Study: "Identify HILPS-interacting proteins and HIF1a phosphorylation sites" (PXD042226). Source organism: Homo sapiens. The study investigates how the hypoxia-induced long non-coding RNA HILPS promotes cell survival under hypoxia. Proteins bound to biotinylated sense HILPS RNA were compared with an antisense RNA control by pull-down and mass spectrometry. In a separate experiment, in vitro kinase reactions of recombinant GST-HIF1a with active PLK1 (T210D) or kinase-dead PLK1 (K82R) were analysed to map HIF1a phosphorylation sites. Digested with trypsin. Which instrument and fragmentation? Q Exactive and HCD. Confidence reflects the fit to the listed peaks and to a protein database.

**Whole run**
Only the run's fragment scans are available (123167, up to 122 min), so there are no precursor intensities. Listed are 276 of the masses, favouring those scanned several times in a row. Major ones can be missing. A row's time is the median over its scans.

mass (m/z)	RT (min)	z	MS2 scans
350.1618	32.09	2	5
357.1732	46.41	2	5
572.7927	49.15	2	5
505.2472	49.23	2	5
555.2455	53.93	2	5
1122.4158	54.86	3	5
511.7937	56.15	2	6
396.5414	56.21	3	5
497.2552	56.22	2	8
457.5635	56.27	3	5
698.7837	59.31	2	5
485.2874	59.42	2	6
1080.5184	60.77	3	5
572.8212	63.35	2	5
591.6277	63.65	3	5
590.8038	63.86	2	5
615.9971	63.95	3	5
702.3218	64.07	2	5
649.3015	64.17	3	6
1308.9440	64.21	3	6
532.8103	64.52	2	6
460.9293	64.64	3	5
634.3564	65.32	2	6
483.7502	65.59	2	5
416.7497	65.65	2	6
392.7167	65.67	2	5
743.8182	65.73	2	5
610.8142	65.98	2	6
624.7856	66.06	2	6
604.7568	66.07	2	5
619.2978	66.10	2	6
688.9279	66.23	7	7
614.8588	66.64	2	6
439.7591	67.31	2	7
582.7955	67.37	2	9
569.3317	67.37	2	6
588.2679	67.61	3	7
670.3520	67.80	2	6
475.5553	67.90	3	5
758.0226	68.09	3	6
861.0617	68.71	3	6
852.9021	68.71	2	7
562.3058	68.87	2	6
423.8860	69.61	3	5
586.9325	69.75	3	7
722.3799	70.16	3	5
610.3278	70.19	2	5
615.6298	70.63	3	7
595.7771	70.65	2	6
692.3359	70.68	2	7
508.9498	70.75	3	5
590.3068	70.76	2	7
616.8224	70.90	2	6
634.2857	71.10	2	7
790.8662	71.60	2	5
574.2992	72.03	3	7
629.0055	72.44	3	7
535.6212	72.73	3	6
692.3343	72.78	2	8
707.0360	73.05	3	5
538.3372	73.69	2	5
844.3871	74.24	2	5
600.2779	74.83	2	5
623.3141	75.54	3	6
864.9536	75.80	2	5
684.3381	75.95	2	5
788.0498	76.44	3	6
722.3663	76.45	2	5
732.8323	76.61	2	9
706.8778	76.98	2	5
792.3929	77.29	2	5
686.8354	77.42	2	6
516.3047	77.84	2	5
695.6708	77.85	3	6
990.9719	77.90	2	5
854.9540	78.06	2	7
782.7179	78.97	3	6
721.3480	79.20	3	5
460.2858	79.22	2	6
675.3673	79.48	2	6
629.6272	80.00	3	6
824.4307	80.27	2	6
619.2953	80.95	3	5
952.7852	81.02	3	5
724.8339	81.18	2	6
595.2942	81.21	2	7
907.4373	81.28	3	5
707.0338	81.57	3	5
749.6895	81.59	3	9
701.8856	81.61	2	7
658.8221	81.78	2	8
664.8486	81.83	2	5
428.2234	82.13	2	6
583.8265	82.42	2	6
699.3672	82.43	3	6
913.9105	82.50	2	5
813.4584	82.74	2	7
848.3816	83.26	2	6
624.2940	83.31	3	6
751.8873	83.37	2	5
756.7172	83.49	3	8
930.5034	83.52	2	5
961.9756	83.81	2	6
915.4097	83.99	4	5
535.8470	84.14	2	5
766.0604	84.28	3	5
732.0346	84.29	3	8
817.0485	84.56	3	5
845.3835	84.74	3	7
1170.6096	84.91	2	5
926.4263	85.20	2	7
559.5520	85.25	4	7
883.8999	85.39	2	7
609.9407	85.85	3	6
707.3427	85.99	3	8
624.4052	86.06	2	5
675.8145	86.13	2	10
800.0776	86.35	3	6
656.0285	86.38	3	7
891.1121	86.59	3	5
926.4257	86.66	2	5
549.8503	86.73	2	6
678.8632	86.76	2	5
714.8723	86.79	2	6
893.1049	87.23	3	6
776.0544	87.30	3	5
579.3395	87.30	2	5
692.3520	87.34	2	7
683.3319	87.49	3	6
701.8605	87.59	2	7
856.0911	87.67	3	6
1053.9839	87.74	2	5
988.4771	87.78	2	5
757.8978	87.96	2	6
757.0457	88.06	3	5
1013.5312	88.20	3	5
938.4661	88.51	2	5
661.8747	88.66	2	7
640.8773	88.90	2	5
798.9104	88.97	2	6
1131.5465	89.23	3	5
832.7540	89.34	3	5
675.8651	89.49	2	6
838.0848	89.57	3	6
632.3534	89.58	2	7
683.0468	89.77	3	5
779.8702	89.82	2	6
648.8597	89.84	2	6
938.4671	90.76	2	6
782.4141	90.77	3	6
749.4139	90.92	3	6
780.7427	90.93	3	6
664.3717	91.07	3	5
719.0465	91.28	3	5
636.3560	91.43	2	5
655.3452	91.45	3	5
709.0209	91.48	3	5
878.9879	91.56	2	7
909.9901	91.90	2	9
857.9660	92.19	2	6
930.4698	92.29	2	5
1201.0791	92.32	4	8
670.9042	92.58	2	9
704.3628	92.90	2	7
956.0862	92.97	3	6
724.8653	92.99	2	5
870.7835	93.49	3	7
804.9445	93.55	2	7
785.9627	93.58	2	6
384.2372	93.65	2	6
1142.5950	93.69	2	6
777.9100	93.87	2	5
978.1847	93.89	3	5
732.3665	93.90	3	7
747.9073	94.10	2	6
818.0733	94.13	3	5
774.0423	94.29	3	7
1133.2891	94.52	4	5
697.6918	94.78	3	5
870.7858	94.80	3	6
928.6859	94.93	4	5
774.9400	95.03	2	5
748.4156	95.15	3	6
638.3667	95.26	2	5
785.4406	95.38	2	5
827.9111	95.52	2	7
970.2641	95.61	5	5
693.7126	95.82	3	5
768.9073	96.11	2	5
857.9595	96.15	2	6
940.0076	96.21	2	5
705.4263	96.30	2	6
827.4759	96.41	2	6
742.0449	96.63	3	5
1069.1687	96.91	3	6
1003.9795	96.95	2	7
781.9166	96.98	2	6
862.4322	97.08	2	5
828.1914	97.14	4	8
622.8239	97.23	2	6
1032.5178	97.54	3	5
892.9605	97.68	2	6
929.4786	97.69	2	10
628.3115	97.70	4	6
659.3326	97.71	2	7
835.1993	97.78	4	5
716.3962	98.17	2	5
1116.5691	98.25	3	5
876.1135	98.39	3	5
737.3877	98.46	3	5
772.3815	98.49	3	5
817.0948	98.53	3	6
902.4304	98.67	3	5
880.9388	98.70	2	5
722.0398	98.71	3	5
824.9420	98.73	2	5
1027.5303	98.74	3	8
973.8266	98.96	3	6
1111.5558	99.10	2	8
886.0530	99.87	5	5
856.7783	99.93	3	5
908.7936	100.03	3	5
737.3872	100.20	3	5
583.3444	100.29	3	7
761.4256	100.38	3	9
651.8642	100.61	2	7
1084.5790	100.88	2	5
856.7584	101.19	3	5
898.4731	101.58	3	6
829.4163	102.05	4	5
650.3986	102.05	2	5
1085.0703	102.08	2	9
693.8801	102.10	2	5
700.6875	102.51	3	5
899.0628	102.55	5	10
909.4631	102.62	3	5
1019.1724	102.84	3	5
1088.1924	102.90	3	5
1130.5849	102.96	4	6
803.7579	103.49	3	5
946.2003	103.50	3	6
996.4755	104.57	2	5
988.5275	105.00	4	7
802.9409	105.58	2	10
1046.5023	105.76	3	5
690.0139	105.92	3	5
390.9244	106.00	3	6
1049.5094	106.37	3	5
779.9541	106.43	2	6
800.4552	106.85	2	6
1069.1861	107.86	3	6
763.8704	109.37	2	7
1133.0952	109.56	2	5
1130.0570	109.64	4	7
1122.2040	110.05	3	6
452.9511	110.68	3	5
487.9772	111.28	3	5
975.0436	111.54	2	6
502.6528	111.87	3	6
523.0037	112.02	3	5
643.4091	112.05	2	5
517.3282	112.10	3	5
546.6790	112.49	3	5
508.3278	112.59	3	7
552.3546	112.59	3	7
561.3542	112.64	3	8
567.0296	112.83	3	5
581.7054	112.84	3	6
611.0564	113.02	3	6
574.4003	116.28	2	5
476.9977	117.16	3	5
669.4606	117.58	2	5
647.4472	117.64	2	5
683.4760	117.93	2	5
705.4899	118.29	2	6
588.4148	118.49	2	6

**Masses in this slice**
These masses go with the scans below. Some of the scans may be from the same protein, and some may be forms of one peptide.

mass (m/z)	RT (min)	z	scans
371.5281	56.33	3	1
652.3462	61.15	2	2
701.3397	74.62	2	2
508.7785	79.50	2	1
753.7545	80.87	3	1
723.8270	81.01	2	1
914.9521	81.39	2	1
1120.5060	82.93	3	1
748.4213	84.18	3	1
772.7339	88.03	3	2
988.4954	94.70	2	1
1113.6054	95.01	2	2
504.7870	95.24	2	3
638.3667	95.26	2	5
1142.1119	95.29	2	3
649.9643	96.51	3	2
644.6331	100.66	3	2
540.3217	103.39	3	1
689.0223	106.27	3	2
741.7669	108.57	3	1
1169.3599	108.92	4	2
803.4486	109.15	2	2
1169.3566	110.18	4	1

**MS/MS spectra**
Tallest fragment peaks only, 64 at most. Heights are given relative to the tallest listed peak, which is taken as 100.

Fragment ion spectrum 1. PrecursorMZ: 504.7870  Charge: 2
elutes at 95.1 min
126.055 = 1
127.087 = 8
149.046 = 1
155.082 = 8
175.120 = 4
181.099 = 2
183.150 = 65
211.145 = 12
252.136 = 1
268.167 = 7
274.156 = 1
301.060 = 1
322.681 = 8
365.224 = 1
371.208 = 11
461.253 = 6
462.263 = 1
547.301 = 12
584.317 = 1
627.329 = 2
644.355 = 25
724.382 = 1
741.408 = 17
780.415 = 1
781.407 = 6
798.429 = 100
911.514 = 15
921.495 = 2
Explained peaks: 798.429 [y8] | 183.150 [a2] | 644.355 [y6] | 741.408 [y7] | 911.514 [y9] | 547.301 [y5] | 211.145 [b2] | 371.208 [y7^2] | 127.087 [int GP-28] | 155.082 [int GP] | 322.681 [y6^2] | 268.167 [b3] | 781.407 [y8-17] | 175.120 [y1] | 627.329 [y6-17] | 252.136 [int GPP] | 365.224 [b4] | 274.156 [y5^2] | 724.382 [y7-17]
Assignment: PIGPPPAGFR
Estimated confidence: confident
Other candidates: n/a
Protein: Pyruvate carboxylase, mitochondrial (PC, P11498)

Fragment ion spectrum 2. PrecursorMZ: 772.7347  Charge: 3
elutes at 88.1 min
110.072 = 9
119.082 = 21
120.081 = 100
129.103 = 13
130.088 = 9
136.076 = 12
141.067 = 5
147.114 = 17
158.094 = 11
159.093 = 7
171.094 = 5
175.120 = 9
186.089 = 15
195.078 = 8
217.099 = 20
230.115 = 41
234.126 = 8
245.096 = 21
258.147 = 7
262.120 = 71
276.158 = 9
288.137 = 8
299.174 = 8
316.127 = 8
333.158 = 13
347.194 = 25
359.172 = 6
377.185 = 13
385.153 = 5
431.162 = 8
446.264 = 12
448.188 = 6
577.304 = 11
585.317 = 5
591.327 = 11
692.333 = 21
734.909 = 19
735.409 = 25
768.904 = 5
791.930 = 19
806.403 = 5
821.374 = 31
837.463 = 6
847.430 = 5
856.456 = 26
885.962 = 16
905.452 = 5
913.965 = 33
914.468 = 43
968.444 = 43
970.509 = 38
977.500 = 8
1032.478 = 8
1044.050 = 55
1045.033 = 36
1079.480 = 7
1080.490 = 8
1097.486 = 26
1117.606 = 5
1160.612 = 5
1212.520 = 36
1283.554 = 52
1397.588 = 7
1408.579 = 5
Explained peaks: 120.081 [immonium F] | 1044.050 [y17^2] | 914.468 [y15^2+i] | 230.115 [b2] | 970.509 [y16^2] | 913.965 [y15^2] | 856.456 [y14^2] | 735.409 [y12^2+i] | 734.909 [y12^2] | 791.930 [y13^2] | 377.185 [b3] | 158.094 [y1-17] | 175.120 [y1] | 359.172 [b3-18] | 585.317 [y5] | 905.452 [y15-17^2]
Assignment: TQFIDENPELFQLRPAQNR
Estimated confidence: probable
Other candidates: n/a
Protein: Pyruvate carboxylase, mitochondrial (PC, P11498)

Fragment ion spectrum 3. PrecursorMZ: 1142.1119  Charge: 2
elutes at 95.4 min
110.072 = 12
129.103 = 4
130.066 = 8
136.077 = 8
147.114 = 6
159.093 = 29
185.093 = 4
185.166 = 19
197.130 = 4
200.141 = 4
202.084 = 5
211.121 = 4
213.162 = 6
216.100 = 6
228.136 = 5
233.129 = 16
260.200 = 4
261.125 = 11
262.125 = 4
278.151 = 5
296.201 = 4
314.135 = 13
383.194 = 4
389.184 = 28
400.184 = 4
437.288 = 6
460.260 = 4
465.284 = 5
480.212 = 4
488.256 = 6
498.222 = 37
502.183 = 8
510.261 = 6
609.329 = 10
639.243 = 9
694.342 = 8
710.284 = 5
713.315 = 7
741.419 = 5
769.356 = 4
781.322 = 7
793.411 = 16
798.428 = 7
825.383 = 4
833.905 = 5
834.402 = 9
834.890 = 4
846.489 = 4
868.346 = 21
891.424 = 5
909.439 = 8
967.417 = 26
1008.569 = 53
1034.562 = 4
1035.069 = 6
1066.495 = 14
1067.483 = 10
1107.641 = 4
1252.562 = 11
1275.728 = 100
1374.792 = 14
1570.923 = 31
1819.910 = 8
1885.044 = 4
Explained peaks: 1275.728 [y13] | 1008.569 [y10] | 498.222 [int PSPTD] | 1570.923 [y16] | 1374.792 [y14] | 314.135 [int PTD] | 609.329 [int PTDPVV] | 909.439 [b9] | 798.428 [y8] | 713.315 [b7] | 1035.069 [y21^2+i] | 216.100 [b2] | 510.261 [int PTDPV] | 891.424 [b9-18] | 741.419 [y7] | 400.184 [b4] | 296.201 [int PVV] | 1034.562 [y21^2] | 1107.641 [y11] | 383.194 [int PSPT]
Assignment: (+57.02)-ASPSPTDPVVPAVPIGPPPAGFR
Estimated confidence: possible
Other candidates: n/a
Protein: Pyruvate carboxylase, mitochondrial (PC, P11498), if the peptide is right

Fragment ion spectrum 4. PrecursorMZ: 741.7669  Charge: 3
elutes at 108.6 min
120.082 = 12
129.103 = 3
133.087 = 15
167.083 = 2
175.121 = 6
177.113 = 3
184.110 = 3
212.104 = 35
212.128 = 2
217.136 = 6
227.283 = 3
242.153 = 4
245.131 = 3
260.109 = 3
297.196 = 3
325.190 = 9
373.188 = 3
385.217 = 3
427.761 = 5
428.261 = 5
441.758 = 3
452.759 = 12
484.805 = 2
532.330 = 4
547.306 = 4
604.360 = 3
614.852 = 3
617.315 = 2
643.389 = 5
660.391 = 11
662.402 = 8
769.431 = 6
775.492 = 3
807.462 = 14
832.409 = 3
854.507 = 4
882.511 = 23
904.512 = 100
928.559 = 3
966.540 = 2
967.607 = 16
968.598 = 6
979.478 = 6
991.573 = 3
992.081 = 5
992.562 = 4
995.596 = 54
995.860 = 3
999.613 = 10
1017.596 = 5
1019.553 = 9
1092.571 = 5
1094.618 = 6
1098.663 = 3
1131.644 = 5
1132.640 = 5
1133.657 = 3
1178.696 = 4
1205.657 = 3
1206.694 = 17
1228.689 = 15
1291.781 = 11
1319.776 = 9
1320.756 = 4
Explained peaks: 904.512 [y7] | 995.596 [b8] | 212.104 [int PN] | 882.511 [b7] | 1206.694 [b10] | 967.607 [a8] | 1228.689 [y10] | 807.462 [y6] | 452.759 [y7^2] | 120.082 [immonium F] | 1291.781 [a11] | 660.391 [y5] | 1319.776 [b11] | 325.190 [int IPN] | 217.136 [int PF-28] | 769.431 [b6] | 175.121 [y1] | 1132.640 [y9+i] | 1131.644 [y9] | 1017.596 [y8] | 992.081 [y16^2+i] | 532.330 [y4] | 242.153 [b2] | 1178.696 [a10] | 184.110 [int PN-28] | 614.852 [y10^2] | 260.109 [int QM] | 991.573 [y16^2] | 373.188 [int PFQ] | 245.131 [int PF] | 441.758 [b7^2] | 385.217 [b6^2] | 617.315 [int PFQML]
Assignment: LQELRELIPNIPFQMLLR
Estimated confidence: confident
Other candidates: n/a
Protein: Pyruvate carboxylase, mitochondrial (PC, P11498)

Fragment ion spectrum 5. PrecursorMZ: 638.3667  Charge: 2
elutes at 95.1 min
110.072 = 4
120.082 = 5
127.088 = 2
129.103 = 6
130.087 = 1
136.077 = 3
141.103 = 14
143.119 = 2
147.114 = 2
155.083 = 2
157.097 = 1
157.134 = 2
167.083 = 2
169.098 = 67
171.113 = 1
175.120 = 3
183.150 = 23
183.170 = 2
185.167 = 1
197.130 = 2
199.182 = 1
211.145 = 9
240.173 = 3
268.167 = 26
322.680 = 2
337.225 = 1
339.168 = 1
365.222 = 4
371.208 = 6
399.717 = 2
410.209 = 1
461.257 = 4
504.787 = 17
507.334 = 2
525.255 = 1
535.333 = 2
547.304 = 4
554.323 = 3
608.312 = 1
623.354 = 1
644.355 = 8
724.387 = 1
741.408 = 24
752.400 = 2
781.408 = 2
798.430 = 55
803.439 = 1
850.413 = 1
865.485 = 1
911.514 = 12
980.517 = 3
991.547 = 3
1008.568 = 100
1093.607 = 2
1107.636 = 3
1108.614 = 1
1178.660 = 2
Against scan 1, this peptide measures about 267.16 Da heavier. The peaks in common include that scan's y1, y5, y6, y6^2, y7, y7^2, y8 and y9. Shifted by that mass: scan 1's b3 to 535.333 (b6 here).
Explained peaks: 1008.568 [y10] | 169.098 [b2] | 798.430 [y8] | 268.167 [b3] | 741.408 [y7] | 183.150 [int PI-28] | 504.787 [y10^2] | 141.103 [a2] | 911.514 [y9] | 211.145 [int PI] | 644.355 [y6] | 371.208 [y7^2] | 120.082 [immonium F] | 365.222 [b4] | 547.304 [y5] | 175.120 [y1] | 554.323 [y11^2] | 991.547 [y10-17] | 1107.636 [y11] | 240.173 [a3] | 155.083 [int GP] | 197.130 [int VP] | 781.408 [y8-17] | 535.333 [b6] | 127.088 [int GP-28] | 399.717 [y8^2] | 507.334 [a6] | 143.119 [int AV-28] | 322.680 [y6^2] | 724.387 [y7-17] | 337.225 [a4] | 171.113 [int AV]
Assignment: PAVPIGPPPAGFR
Estimated confidence: confident
Other candidates: n/a
Protein: Pyruvate carboxylase, mitochondrial (PC, P11498)

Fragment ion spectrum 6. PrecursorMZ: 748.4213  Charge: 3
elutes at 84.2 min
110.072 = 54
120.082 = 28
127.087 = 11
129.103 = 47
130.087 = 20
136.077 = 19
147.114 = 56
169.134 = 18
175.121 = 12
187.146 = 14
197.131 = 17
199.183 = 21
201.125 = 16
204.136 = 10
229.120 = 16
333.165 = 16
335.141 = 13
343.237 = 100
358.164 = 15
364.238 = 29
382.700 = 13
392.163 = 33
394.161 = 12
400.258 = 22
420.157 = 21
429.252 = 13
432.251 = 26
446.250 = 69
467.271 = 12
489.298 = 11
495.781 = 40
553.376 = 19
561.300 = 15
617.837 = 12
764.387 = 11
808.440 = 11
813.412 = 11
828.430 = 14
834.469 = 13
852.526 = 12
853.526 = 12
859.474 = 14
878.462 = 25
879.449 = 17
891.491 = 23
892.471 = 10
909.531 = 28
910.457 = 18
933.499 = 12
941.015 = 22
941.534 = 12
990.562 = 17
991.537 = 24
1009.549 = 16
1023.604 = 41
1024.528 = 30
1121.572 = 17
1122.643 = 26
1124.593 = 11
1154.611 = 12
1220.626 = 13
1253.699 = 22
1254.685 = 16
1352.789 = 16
Explained peaks: 343.237 [y3] | 446.250 [b7^2] | 147.114 [y1] | 110.072 [immonium H] | 129.103 [y1-18] | 1023.604 [y10] | 495.781 [b8^2] | 364.238 [b3] | 909.531 [y9] | 1122.643 [y11] | 891.491 [b7] | 1253.699 [y12] | 199.183 [a2] | 130.087 [y1-17] | 136.077 [immonium Y] | 553.376 [y5] | 169.134 [int PV-28] | 990.562 [b8] | 197.131 [int PV] | 1352.789 [y13] | 561.300 [b9^2] | 853.526 [y8+i] | 852.526 [y8]
Assignment: LLHYLGH(+57.02)VMVNGPTTPIPVK
Estimated confidence: unlikely
Other candidates: n/a
Protein: Pyruvate carboxylase, mitochondrial (PC, P11498), if the peptide is right

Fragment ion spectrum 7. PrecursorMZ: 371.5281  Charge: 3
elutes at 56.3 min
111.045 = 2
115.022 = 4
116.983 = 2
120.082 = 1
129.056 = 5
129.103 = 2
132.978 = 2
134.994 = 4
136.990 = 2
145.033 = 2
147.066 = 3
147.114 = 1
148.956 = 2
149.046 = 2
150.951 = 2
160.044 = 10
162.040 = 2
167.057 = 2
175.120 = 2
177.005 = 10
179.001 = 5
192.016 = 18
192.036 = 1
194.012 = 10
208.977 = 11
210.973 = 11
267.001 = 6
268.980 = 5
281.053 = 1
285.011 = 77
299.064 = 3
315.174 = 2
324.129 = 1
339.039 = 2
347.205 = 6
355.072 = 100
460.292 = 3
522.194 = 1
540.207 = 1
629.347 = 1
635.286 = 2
Explained peaks: 347.205 [y3] | 460.292 [y4] | 175.120 [y1] | 635.286 [b6-18] | 522.194 [b5-18] | 540.207 [b5] | 324.129 [b3]
Assignment: DAHQ(+0.98)SLLATR
Estimated confidence: likely
Other candidates: n/a
Protein: Pyruvate carboxylase, mitochondrial (PC, P11498), if the peptide is right

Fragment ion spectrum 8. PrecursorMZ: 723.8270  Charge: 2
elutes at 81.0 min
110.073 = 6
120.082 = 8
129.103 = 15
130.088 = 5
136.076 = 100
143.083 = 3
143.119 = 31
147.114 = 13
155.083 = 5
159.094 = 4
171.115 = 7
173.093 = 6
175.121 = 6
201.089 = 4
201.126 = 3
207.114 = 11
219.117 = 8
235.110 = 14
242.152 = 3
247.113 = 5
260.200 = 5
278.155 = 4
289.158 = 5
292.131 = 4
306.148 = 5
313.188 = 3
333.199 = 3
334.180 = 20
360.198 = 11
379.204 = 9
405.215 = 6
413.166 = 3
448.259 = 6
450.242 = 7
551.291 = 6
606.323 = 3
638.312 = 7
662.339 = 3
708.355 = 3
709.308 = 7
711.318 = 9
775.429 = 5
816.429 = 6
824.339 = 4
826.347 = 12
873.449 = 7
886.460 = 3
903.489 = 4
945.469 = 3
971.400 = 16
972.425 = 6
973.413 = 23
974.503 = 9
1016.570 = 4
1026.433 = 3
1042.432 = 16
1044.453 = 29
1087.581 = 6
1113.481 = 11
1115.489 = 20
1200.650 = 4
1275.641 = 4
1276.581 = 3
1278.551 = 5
Explained peaks: 136.076 [immonium Y] | 143.119 [a2] | 334.180 [b3] | 1042.432 [y9] | 971.400 [y8] | 129.103 [y1-18] | 235.110 [int YA] | 147.114 [y1] | 1113.481 [y10] | 207.114 [int YA-28] | 219.117 [int AF] | 120.082 [immonium F] | 171.115 [b2] | 709.308 [y6] | 405.215 [b4] | 173.093 [int AT] | 130.088 [y1-17] | 155.083 [int T(-18.01)A] | 306.148 [int YAA] | 824.339 [y7] | 143.083 [int AA]
Assignment: GLYAAFDC(+57.02)T(-18.01)ATM(+15.99)K
Estimated confidence: possible
Other candidates: GLYAAFDC(+57.02)TAT(-18.01)M(+15.99)K (possible); GLYAAFD(-18.01)C(+57.02)TATM(+15.99)K (unlikely)
The doubt is over which residue is modified.
Protein: Pyruvate carboxylase, mitochondrial (PC, P11498)

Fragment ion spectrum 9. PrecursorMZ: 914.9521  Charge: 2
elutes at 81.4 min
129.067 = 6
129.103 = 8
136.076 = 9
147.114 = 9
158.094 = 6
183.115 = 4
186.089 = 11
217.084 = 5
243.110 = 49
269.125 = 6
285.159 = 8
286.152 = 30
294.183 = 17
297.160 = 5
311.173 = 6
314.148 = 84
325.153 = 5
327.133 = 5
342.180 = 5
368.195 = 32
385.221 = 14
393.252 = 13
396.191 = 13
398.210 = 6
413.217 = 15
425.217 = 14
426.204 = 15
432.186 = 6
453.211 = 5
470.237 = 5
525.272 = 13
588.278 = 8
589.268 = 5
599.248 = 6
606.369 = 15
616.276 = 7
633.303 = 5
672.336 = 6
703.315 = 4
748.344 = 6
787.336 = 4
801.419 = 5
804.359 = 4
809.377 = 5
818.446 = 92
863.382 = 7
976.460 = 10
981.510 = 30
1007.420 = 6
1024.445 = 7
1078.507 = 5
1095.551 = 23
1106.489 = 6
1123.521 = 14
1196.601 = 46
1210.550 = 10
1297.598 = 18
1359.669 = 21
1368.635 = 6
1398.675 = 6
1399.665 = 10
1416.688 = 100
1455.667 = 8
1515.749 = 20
Explained peaks: 1416.688 [y12] | 818.446 [y7] | 314.148 [b4] | 243.110 [b3] | 1196.601 [y10] | 286.152 [a4] | 981.510 [y8] | 1095.551 [y9] | 1359.669 [y11] | 1515.749 [y13] | 294.183 [y2] | 606.369 [y5] | 413.217 [b5] | 426.204 [int PDNV] | 385.221 [a5] | 525.272 [int PDNVV] | 393.252 [y3] | 396.191 [b5-17] | 186.089 [int AN] | 1399.665 [y12-17] | 147.114 [y1] | 136.076 [immonium Y] | 285.159 [int NAV] | 129.103 [y1-18] | 616.276 [b7-17] | 672.336 [int PDNVVF] | 129.067 [b2] | 158.094 [int AN-28] | 1398.675 [y12-18] | 327.133 [int PDN] | 342.180 [int NAVG] | 453.211 [b6-17] | 470.237 [b6] | 801.419 [y7-17] | 633.303 [b7]
Assignment: GANAVGYTNYPDNVVFK
Estimated confidence: confident
Other candidates: n/a
Protein: Pyruvate carboxylase, mitochondrial (PC, P11498)
Probably mixed in: TDASSASSFLDSDELER [z=2] - 217.084 [b2] | 863.382 [y7] | 976.460 [y8] | 1297.598 [y11] | 1368.635 [y12] | 1455.667 [y13]

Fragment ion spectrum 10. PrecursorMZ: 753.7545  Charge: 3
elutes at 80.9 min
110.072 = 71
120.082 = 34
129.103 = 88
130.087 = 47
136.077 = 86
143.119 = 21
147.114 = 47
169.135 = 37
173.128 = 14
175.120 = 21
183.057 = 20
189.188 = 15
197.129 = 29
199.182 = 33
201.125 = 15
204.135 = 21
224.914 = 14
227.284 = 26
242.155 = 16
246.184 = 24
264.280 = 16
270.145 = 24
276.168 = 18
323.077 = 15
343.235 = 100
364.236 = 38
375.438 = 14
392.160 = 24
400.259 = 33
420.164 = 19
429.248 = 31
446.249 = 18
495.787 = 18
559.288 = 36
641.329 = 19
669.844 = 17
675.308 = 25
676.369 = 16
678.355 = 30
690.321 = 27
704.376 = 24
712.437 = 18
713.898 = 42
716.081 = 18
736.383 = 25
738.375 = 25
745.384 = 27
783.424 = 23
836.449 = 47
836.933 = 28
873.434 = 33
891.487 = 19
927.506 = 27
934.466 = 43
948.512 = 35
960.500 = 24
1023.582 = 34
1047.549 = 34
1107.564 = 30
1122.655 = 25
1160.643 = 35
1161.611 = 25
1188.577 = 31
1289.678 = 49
Explained peaks: 343.235 [y3] | 129.103 [y1-18] | 136.077 [immonium Y] | 110.072 [immonium H] | 147.114 [y1] | 130.087 [y1-17] | 364.236 [b3] | 948.512 [y17^2] | 1023.582 [y10] | 199.182 [a2] | 1122.655 [y11] | 704.376 [b12^2] | 246.184 [y2] | 891.487 [b7] | 495.787 [b8^2] | 446.249 [b7^2] | 676.369 [y13-17^2]
Assignment: LLHYLGH(+57.02)VM(+15.99)VNGPTTPIPVK
Estimated confidence: unlikely
Other candidates: n/a
Protein: Pyruvate carboxylase, mitochondrial (PC, P11498), if the peptide is right

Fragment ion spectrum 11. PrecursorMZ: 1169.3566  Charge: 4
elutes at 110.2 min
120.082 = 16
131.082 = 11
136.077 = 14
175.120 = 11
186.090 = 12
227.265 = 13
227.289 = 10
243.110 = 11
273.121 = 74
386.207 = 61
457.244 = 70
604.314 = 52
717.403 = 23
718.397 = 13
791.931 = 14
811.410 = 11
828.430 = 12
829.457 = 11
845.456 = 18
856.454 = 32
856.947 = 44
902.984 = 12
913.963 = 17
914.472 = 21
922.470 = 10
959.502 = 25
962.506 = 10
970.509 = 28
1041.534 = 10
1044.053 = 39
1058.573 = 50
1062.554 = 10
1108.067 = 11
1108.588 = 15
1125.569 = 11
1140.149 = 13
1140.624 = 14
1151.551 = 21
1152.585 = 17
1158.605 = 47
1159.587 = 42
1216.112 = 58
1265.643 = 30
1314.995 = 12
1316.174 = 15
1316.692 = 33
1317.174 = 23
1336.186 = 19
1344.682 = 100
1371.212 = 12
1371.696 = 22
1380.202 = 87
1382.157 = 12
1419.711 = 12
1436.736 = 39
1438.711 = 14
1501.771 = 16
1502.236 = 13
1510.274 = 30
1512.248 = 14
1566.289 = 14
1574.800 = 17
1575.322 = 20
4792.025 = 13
Compared with scan 2, the neutral mass is about 2358.22 Da heavier. Recurring here: scan 2's y1, y13^2, y14^2, y15^2, y16^2 and y17^2.
Explained peaks: 1344.682 [y23^2] | 1380.202 [y24^2] | 273.121 [b2] | 457.244 [b4] | 386.207 [b3] | 1216.112 [y20^2] | 604.314 [b5] | 1058.573 [b9] | 1158.605 [y19^2] | 1436.736 [y25^2] | 1044.053 [y17^2] | 856.454 [y14^2] | 1510.274 [y26^2] | 1265.643 [y21^2] | 970.509 [y16^2] | 959.502 [b8] | 717.403 [b6] | 1371.696 [y24-17^2] | 914.472 [y15^2+i] | 845.456 [b7] | 913.963 [y15^2] | 1501.771 [y26-17^2] | 120.082 [immonium F] | 1316.174 [y22^2] | 791.931 [y13^2] | 828.430 [b7-17] | 243.110 [int QN] | 1108.067 [y18^2] | 131.082 [a1] | 175.120 [y1] | 1041.534 [b9-17]
Assignment: (+57.02)-TNIAFLQNVLNNQQFLAGTVDTQFIDENPELFQLRPAQNR
Estimated confidence: likely
Other candidates: n/a
Protein: Pyruvate carboxylase, mitochondrial (PC, P11498), if the peptide is right

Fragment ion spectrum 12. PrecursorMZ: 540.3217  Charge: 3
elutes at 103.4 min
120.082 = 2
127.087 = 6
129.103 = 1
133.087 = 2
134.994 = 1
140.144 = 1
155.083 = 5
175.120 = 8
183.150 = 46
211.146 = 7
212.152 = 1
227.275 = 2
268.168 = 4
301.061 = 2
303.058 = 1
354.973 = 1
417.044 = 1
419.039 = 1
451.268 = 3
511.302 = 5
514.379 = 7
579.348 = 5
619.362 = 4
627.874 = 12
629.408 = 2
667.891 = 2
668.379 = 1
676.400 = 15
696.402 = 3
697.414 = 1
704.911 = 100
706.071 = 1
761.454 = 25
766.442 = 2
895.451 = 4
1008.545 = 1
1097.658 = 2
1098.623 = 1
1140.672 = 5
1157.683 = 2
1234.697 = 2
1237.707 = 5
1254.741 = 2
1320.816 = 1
Compared with scan 1, the neutral mass is about 610.38 Da heavier. Recurring here: scan 1's b2, b3 and y1. Shifted by that mass, divided by the ion's charge: that scan's y5 to 1157.683 (y10 here), y5^2 to 579.348 (y10^2 here), y6 to 1254.741 (y11 here), y6^2 to 627.874 (y11^2 here), y7^2 to 676.400 (y12^2 here).
Explained peaks: 704.911 [y13^2] | 183.150 [a2] | 761.454 [y14^2] | 676.400 [y12^2] | 627.874 [y11^2] | 175.120 [y1] | 211.146 [b2] | 514.379 [y4] | 127.087 [int GP-28] | 1237.707 [y11-17] | 155.083 [int GP] | 579.348 [y10^2] | 268.168 [b3] | 619.362 [y11-17^2] | 696.402 [y13-17^2] | 451.268 [y12^3] | 1254.741 [y11] | 120.082 [immonium F] | 629.408 [y5] | 667.891 [y12-17^2] | 1157.683 [y10]
Assignment: PIGPPPAGFRDILLR
Estimated confidence: confident
Other candidates: n/a
Protein: Pyruvate carboxylase, mitochondrial (PC, P11498)

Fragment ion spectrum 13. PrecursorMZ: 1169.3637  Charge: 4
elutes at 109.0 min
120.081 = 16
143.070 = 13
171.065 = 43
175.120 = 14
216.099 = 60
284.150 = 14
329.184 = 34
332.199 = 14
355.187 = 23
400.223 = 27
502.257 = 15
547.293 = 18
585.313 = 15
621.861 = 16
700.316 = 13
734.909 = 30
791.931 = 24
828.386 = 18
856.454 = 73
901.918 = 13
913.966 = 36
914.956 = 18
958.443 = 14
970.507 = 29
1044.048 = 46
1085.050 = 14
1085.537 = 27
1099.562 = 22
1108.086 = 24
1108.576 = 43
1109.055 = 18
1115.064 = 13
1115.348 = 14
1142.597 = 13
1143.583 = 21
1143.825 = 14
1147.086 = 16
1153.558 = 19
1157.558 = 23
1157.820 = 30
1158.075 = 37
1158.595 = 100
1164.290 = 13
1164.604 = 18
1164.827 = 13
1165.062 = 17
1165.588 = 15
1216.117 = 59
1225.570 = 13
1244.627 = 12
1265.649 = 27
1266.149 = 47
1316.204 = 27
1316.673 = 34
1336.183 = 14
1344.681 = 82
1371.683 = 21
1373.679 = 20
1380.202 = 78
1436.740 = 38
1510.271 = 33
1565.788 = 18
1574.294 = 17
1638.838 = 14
Explained peaks: no ion series assigned
Assignment: not identified

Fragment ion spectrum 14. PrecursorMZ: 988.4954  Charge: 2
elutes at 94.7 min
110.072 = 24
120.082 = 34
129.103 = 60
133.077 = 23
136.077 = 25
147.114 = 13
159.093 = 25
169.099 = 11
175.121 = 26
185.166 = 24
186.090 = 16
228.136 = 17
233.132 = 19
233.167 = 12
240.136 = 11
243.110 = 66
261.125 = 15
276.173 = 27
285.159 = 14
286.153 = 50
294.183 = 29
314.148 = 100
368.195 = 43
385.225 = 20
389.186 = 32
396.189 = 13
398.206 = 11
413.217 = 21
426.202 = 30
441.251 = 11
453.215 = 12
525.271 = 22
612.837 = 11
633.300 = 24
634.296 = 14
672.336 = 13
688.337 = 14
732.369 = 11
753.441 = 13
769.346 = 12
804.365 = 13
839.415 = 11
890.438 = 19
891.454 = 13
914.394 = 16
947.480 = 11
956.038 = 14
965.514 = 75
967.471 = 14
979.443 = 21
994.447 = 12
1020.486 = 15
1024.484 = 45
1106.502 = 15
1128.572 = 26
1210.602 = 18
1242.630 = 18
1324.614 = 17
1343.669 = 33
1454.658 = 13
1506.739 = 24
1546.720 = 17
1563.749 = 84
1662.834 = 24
Relative to scan 9, the neutral mass is about 147.09 Da heavier. Shared peaks include scan 9's b3, b4, b5 and b7. Shifted by that mass: scan 9's y5 to 753.441 (y6 here), y7 to 965.514 (y8 here), y8 to 1128.572 (y9 here), y9 to 1242.630 (y10 here), y10 to 1343.669 (y11 here).
Explained peaks: 314.148 [b4] | 1563.749 [y13] | 965.514 [y8] | 243.110 [b3] | 286.153 [a4] | 120.082 [immonium F] | 1343.669 [y11] | 426.202 [int PDNV] | 294.183 [y2] | 276.173 [y2-18] | 1128.572 [y9] | 136.077 [immonium Y] | 1662.834 [y14] | 633.300 [b7] | 1506.739 [y12] | 525.271 [int PDNVV] | 413.217 [b5] | 385.225 [a5] | 1242.630 [y10] | 228.136 [int AVG] | 1546.720 [y13-17] | 186.090 [int AN] | 261.125 [int YP] | 285.159 [int NAV] | 396.189 [b5-17] | 672.336 [y11^2] | 753.441 [y6] | 453.215 [b6-17] | 994.447 [b10-17] | 441.251 [y3]
Assignment: GANAVGYTNYPDNVVFKF
Estimated confidence: probable
Other candidates: n/a
Protein: Pyruvate carboxylase, mitochondrial (PC, P11498)

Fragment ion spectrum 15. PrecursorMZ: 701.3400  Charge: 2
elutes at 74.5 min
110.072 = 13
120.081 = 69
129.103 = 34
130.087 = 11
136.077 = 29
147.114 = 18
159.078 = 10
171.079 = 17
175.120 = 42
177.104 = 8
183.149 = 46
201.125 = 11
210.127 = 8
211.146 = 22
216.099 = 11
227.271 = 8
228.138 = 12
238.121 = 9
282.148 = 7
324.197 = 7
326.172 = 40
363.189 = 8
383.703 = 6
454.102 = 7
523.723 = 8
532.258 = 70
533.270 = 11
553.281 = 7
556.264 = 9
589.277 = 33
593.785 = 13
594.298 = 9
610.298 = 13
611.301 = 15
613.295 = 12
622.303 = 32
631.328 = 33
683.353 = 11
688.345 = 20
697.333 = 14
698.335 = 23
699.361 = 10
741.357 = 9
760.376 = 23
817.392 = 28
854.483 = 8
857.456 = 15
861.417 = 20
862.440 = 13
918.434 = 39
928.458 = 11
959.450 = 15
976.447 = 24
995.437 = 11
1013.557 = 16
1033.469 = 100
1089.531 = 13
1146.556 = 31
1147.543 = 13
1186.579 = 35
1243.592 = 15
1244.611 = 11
Explained peaks: 1033.469 [y8] | 532.258 [y4] | 175.120 [y1] | 326.172 [int PLD] | 918.434 [y7] | 631.328 [y5] | 622.303 [y10^2] | 1146.556 [y9] | 817.392 [y6] | 1243.592 [y10] | 613.295 [y10-18^2] | 228.138 [a3] | 159.078 [b2] | 238.121 [b3-18]
Assignment: GTPLDTE(+57.02)VPMER
Estimated confidence: possible
Other candidates: GTPLD(+57.02)TEVPMER (unlikely)
The doubt is over which residue is modified.
Protein: Pyruvate carboxylase, mitochondrial (PC, P11498), if the peptide is right

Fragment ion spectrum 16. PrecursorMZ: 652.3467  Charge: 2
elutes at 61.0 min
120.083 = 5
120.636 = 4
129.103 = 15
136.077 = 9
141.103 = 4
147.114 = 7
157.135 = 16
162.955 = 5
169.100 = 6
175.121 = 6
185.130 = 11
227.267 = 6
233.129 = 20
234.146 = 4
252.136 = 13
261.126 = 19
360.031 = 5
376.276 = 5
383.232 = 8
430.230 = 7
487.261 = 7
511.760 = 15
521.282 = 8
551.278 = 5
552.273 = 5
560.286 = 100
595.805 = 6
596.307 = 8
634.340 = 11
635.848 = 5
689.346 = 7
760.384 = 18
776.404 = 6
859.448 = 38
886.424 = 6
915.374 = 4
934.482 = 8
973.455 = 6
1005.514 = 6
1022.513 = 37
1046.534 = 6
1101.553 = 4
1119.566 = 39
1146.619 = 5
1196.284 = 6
Explained peaks: 560.286 [y9^2] | 1119.566 [y9] | 859.448 [y7] | 1022.513 [y8] | 233.129 [int PY-28] | 261.126 [int PY] | 760.384 [y6] | 157.135 [a2] | 511.760 [y8^2] | 129.103 [y1-18] | 185.130 [b2] | 136.077 [immonium Y] | 596.307 [y10^2+i] | 430.230 [y7^2] | 147.114 [y1] | 689.346 [y5] | 595.805 [y10^2] | 169.100 [int AP] | 551.278 [y9-18^2] | 120.083 [immonium F] | 1101.553 [y9-18] | 234.146 [y2] | 141.103 [int AP-28]
Assignment: IAPYVAH(+57.02)NFSK
Estimated confidence: possible
Other candidates: n/a
Protein: Pyruvate carboxylase, mitochondrial (PC, P11498), if the peptide is right

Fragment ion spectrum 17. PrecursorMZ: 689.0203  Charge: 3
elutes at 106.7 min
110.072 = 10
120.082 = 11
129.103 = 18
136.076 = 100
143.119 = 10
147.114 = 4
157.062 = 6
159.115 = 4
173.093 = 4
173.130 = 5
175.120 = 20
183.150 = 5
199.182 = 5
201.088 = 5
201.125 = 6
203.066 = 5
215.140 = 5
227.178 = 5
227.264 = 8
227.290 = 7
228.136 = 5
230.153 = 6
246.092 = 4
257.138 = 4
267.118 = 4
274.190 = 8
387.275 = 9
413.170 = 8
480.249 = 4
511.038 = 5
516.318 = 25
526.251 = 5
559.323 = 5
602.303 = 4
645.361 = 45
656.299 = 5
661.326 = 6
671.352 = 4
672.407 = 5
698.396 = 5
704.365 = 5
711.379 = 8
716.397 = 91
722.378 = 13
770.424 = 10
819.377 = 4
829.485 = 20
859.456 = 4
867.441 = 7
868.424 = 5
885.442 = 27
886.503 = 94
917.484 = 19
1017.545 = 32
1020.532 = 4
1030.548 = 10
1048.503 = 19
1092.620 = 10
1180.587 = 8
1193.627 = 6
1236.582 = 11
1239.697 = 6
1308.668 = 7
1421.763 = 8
Explained peaks: 136.076 [immonium Y] | 886.503 [y8] | 716.397 [y6] | 645.361 [y5] | 1017.545 [y9] | 885.442 [b7] | 516.318 [y4] | 175.120 [y1] | 829.485 [y7] | 1048.503 [b8] | 722.378 [b6] | 1236.582 [b10] | 387.275 [y3] | 274.190 [y2] | 867.441 [b7-18] | 201.125 [int SL] | 230.153 [b2] | 704.365 [b6-18] | 173.130 [int SL-28] | 201.088 [int AE] | 698.396 [y6-18] | 868.424 [b7-17] | 480.249 [b4] | 173.093 [int AE-28]
Assignment: TKYSLQ(+0.98)YYMGLAEELVR
Estimated confidence: probable
Other candidates: n/a
Protein: Pyruvate carboxylase, mitochondrial (PC, P11498)

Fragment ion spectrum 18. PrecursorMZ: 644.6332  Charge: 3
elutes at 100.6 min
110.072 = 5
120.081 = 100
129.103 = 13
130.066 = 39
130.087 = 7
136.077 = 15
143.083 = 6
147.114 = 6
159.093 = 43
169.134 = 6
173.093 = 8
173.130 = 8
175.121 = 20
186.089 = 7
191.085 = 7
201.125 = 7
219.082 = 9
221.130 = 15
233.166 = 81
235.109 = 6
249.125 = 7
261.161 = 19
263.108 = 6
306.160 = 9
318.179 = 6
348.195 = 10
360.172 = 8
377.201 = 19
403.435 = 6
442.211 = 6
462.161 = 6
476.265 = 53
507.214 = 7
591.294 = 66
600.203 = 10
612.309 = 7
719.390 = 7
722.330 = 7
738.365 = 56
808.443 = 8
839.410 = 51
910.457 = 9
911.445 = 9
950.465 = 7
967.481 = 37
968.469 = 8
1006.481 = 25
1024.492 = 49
Explained peaks: 120.081 [immonium F] | 233.166 [a2] | 591.294 [y5] | 738.365 [y6] | 476.265 [y4] | 839.410 [y7] | 1024.492 [y10] | 159.093 [immonium W] | 967.481 [y9] | 1006.481 [y10-18] | 175.121 [y1] | 261.161 [b2] | 377.201 [y3] | 221.130 [int TF-28] | 348.195 [b3] | 910.457 [y8] | 219.082 [int SM] | 306.160 [y2] | 173.093 [int AT] | 360.172 [y3-17] | 249.125 [int TF] | 191.085 [int SM-28] | 186.089 [int GGA] | 722.330 [b6] | 235.109 [int FS]
Assignment: LFSMENWGGATFDVAMR
Estimated confidence: confident
Other candidates: n/a
Protein: Pyruvate carboxylase, mitochondrial (PC, P11498)

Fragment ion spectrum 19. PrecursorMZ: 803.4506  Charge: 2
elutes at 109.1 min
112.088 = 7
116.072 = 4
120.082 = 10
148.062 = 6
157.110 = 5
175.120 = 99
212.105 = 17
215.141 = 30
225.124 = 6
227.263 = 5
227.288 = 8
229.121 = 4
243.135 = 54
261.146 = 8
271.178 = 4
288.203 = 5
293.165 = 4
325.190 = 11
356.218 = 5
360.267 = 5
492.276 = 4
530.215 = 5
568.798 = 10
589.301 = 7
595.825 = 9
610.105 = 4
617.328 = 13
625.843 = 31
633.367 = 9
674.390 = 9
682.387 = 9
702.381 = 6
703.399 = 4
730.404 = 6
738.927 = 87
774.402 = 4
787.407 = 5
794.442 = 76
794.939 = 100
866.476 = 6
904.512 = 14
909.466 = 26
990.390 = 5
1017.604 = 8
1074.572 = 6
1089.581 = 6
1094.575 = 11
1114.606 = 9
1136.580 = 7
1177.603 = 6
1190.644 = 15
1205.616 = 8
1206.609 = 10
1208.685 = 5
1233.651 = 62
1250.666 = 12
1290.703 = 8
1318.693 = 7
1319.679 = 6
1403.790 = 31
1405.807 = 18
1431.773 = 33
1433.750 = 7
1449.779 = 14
Explained peaks: no ion series assigned
Assignment: no reliable match

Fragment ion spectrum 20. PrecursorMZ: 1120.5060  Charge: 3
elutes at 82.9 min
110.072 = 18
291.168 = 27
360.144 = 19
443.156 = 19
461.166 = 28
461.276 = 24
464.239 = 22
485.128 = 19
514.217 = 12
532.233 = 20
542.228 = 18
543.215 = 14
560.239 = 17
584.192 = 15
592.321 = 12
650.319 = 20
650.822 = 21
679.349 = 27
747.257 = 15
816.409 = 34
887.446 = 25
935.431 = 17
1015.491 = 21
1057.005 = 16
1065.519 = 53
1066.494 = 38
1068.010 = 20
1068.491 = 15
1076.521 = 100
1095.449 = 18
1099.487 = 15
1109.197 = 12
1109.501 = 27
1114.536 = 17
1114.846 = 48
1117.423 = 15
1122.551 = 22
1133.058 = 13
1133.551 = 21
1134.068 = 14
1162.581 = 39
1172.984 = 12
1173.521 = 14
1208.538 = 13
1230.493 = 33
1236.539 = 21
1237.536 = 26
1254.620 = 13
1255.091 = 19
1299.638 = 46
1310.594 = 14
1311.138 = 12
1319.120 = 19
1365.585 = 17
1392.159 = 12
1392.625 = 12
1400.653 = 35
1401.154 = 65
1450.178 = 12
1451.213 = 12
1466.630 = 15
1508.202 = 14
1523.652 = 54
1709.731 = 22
Explained peaks: 1401.154 [y25^2+i] | 1065.519 [y20^2] | 1114.846 [prec-17^3] | 1299.638 [y12] | 1162.581 [y11] | 1400.653 [y25^2] | 816.409 [y8] | 1230.493 [b11] | 461.166 [b5] | 679.349 [y7] | 291.168 [y3] | 887.446 [y9] | 461.276 [y5] | 650.822 [y12^2+i] | 650.319 [y12^2] | 443.156 [b5-18] | 1319.120 [y24^2] | 542.228 [b6-18] | 110.072 [immonium H] | 560.239 [b6] | 1057.005 [y20-17^2] | 1099.487 [b20^2] | 1117.423 [b10] | 543.215 [b6-17] | 1310.594 [y24-17^2] | 592.321 [y6] | 1450.178 [y26^2]
Assignment: SGNSDVYENEIPGGQYTNLHFQAHSMGLGSK and a sodium ion in place of a proton (+21.982 Da), position not fixed by the fragments
Estimated confidence: possible
Other candidates: n/a
Protein: Pyruvate carboxylase, mitochondrial (PC, P11498), if the peptide is right

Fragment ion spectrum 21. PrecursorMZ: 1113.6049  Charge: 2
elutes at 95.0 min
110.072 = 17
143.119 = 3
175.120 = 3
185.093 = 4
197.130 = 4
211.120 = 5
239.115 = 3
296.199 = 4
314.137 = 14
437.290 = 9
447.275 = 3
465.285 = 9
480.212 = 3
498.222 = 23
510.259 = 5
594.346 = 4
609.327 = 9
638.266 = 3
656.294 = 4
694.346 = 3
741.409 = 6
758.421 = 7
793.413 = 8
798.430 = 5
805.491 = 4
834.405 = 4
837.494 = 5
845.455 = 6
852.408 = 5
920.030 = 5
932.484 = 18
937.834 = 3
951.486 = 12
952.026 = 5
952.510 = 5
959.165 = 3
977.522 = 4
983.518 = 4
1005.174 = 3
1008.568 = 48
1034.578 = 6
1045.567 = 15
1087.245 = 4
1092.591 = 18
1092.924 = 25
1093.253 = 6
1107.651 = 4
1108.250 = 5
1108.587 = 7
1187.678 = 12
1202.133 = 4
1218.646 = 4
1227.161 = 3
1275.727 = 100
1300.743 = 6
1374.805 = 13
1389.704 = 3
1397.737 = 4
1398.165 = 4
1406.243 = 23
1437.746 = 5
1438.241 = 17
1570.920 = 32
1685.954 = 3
Against scan 5, this peptide measures about 950.48 Da heavier. Recurring here: scan 5's y1, y7, y8, y10 and y11. Shifted by that mass: that scan's b3 to 1218.646 (b13 here).
Explained peaks: 1275.727 [y13] | 1008.568 [y10] | 1570.920 [y16] | 498.222 [int PSPTD] | 314.137 [int PTD] | 1374.805 [y14] | 951.486 [b10] | 609.327 [int PTDPVV] | 1034.578 [y21^2] | 741.409 [y7] | 510.259 [int PTDPV] | 798.430 [y8] | 852.408 [b9] | 1107.651 [y11] | 185.093 [int SP] | 834.405 [b9-18] | 977.522 [y20-17^2] | 656.294 [b7] | 1218.646 [b13] | 197.130 [int PV] | 296.199 [int PVV] | 1685.954 [y17] | 175.120 [y1]
Assignment: ASPSPTDPVVPAVPIGPPPAGFR
Estimated confidence: probable
Other candidates: n/a
Protein: Pyruvate carboxylase, mitochondrial (PC, P11498)

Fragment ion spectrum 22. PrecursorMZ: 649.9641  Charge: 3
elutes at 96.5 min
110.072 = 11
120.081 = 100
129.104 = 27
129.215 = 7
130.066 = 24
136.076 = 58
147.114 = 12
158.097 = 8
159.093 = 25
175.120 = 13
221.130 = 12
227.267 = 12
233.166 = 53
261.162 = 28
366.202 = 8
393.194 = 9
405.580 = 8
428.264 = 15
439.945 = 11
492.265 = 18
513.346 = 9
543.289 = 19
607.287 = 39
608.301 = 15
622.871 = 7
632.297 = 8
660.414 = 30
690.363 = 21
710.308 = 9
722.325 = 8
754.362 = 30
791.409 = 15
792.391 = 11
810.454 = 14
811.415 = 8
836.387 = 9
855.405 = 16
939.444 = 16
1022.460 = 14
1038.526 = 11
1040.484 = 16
Relative to scan 18, this peptide measures about 15.99 Da heavier. Recurring here: scan 18's b2, b6 and y1. Shifted by that mass: that scan's y3 to 393.194, y4 to 492.265, y5 to 607.287, y6 to 754.362, y7 to 855.405.
Explained peaks: 120.081 [immonium F] | 233.166 [a2] | 607.287 [y5] | 754.362 [y6] | 261.162 [b2] | 159.093 [immonium W] | 690.363 [y6-64] | 543.289 [y5-64] | 492.265 [y4] | 855.405 [y7] | 1040.484 [y10] | 791.409 [y7-64] | 428.264 [y4-64] | 1022.460 [b9] | 175.120 [y1] | 393.194 [y3] | 722.325 [b6]
Assignment: LFSMENWGGATFDVAM(+15.99)R
Estimated confidence: confident
Other candidates: n/a
Protein: Pyruvate carboxylase, mitochondrial (PC, P11498)

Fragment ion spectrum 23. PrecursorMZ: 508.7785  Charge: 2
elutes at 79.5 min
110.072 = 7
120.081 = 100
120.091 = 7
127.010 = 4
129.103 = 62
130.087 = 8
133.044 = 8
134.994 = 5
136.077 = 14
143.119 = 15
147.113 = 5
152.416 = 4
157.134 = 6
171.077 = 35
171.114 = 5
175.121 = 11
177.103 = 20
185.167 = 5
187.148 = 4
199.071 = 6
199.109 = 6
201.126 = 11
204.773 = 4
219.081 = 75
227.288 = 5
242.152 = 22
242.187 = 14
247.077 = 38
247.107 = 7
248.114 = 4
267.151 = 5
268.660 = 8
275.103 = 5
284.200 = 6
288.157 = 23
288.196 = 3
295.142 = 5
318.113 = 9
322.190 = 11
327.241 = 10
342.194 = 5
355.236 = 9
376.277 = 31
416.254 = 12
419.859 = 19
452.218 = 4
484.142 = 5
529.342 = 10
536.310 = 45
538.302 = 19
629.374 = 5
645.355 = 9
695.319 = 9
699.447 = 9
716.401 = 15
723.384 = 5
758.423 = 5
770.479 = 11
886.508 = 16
Explained peaks: 219.081 [a2] | 247.077 [b2] | 288.157 [y3] | 242.152 [int AGL] | 416.254 [y4] | 770.479 [y8] | 529.342 [y5] | 318.113 [b3] | 355.236 [int AGLL] | 699.447 [y7] | 284.200 [int GLL]
Assignment: DMAGLLKPTA
Estimated confidence: confident
Other candidates: n/a
Protein: Pyruvate carboxylase, mitochondrial (PC, P11498)

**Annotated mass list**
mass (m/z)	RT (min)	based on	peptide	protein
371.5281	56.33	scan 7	DAHQ(+0.98)SLLATR (uncertain)	PC, if the peptide is right
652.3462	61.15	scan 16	IAPYVAH(+57.02)NFSK (uncertain)	PC, if the peptide is right
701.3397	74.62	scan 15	GTPLDTE(+57.02)VPMER (uncertain)	PC, if the peptide is right
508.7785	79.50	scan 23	DMAGLLKPTA	PC
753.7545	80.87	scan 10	LLHYLGH(+57.02)VM(+15.99)VNGPTTPIPVK (only a guess)	PC, if the peptide is right
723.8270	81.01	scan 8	GLYAAFDC(+57.02)T(-18.01)ATM(+15.99)K (site uncertain)	PC
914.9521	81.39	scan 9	GANAVGYTNYPDNVVFK	PC
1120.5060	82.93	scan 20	SGNSDVYENEIPGGQYTNLHFQAHSMGLGSK plus a sodium ion in place of a proton (+21.982 Da), site not determined (only a guess)	PC, if the peptide is right
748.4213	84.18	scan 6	LLHYLGH(+57.02)VMVNGPTTPIPVK (only a guess)	PC, if the peptide is right
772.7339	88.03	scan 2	TQFIDENPELFQLRPAQNR	PC
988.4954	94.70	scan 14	GANAVGYTNYPDNVVFKF	PC
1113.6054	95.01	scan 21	ASPSPTDPVVPAVPIGPPPAGFR	PC
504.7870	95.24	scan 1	PIGPPPAGFR	PC
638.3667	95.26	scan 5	PAVPIGPPPAGFR	PC
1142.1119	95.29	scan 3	(+57.02)-ASPSPTDPVVPAVPIGPPPAGFR (only a guess)	PC, if the peptide is right
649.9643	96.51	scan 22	LFSMENWGGATFDVAM(+15.99)R	PC
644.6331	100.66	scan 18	LFSMENWGGATFDVAMR	PC
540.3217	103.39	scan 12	PIGPPPAGFRDILLR	PC
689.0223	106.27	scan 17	TKYSLQ(+0.98)YYMGLAEELVR	PC
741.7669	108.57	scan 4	LQELRELIPNIPFQMLLR	PC
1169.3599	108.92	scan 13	unlabelled	-
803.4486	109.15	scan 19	unlabelled	-
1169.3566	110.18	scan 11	(+57.02)-TNIAFLQNVLNNQQFLAGTVDTQFIDENPELFQLRPAQNR (uncertain)	PC, if the peptide is right

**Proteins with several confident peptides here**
- Scans 1, 2, 4, 5, 8, 9, 12, 14, 17, 18, 21, 22 and 23: 12 peptides of Pyruvate carboxylase, mitochondrial (PC, P11498). These scans cover residues 478-496, 520-547, 601-617, 627-662, 716-732, 742-751 and 843-855 of its 1178 residues. Scans 3, 6, 7, 10, 11, 15, 16 and 20 may belong here too.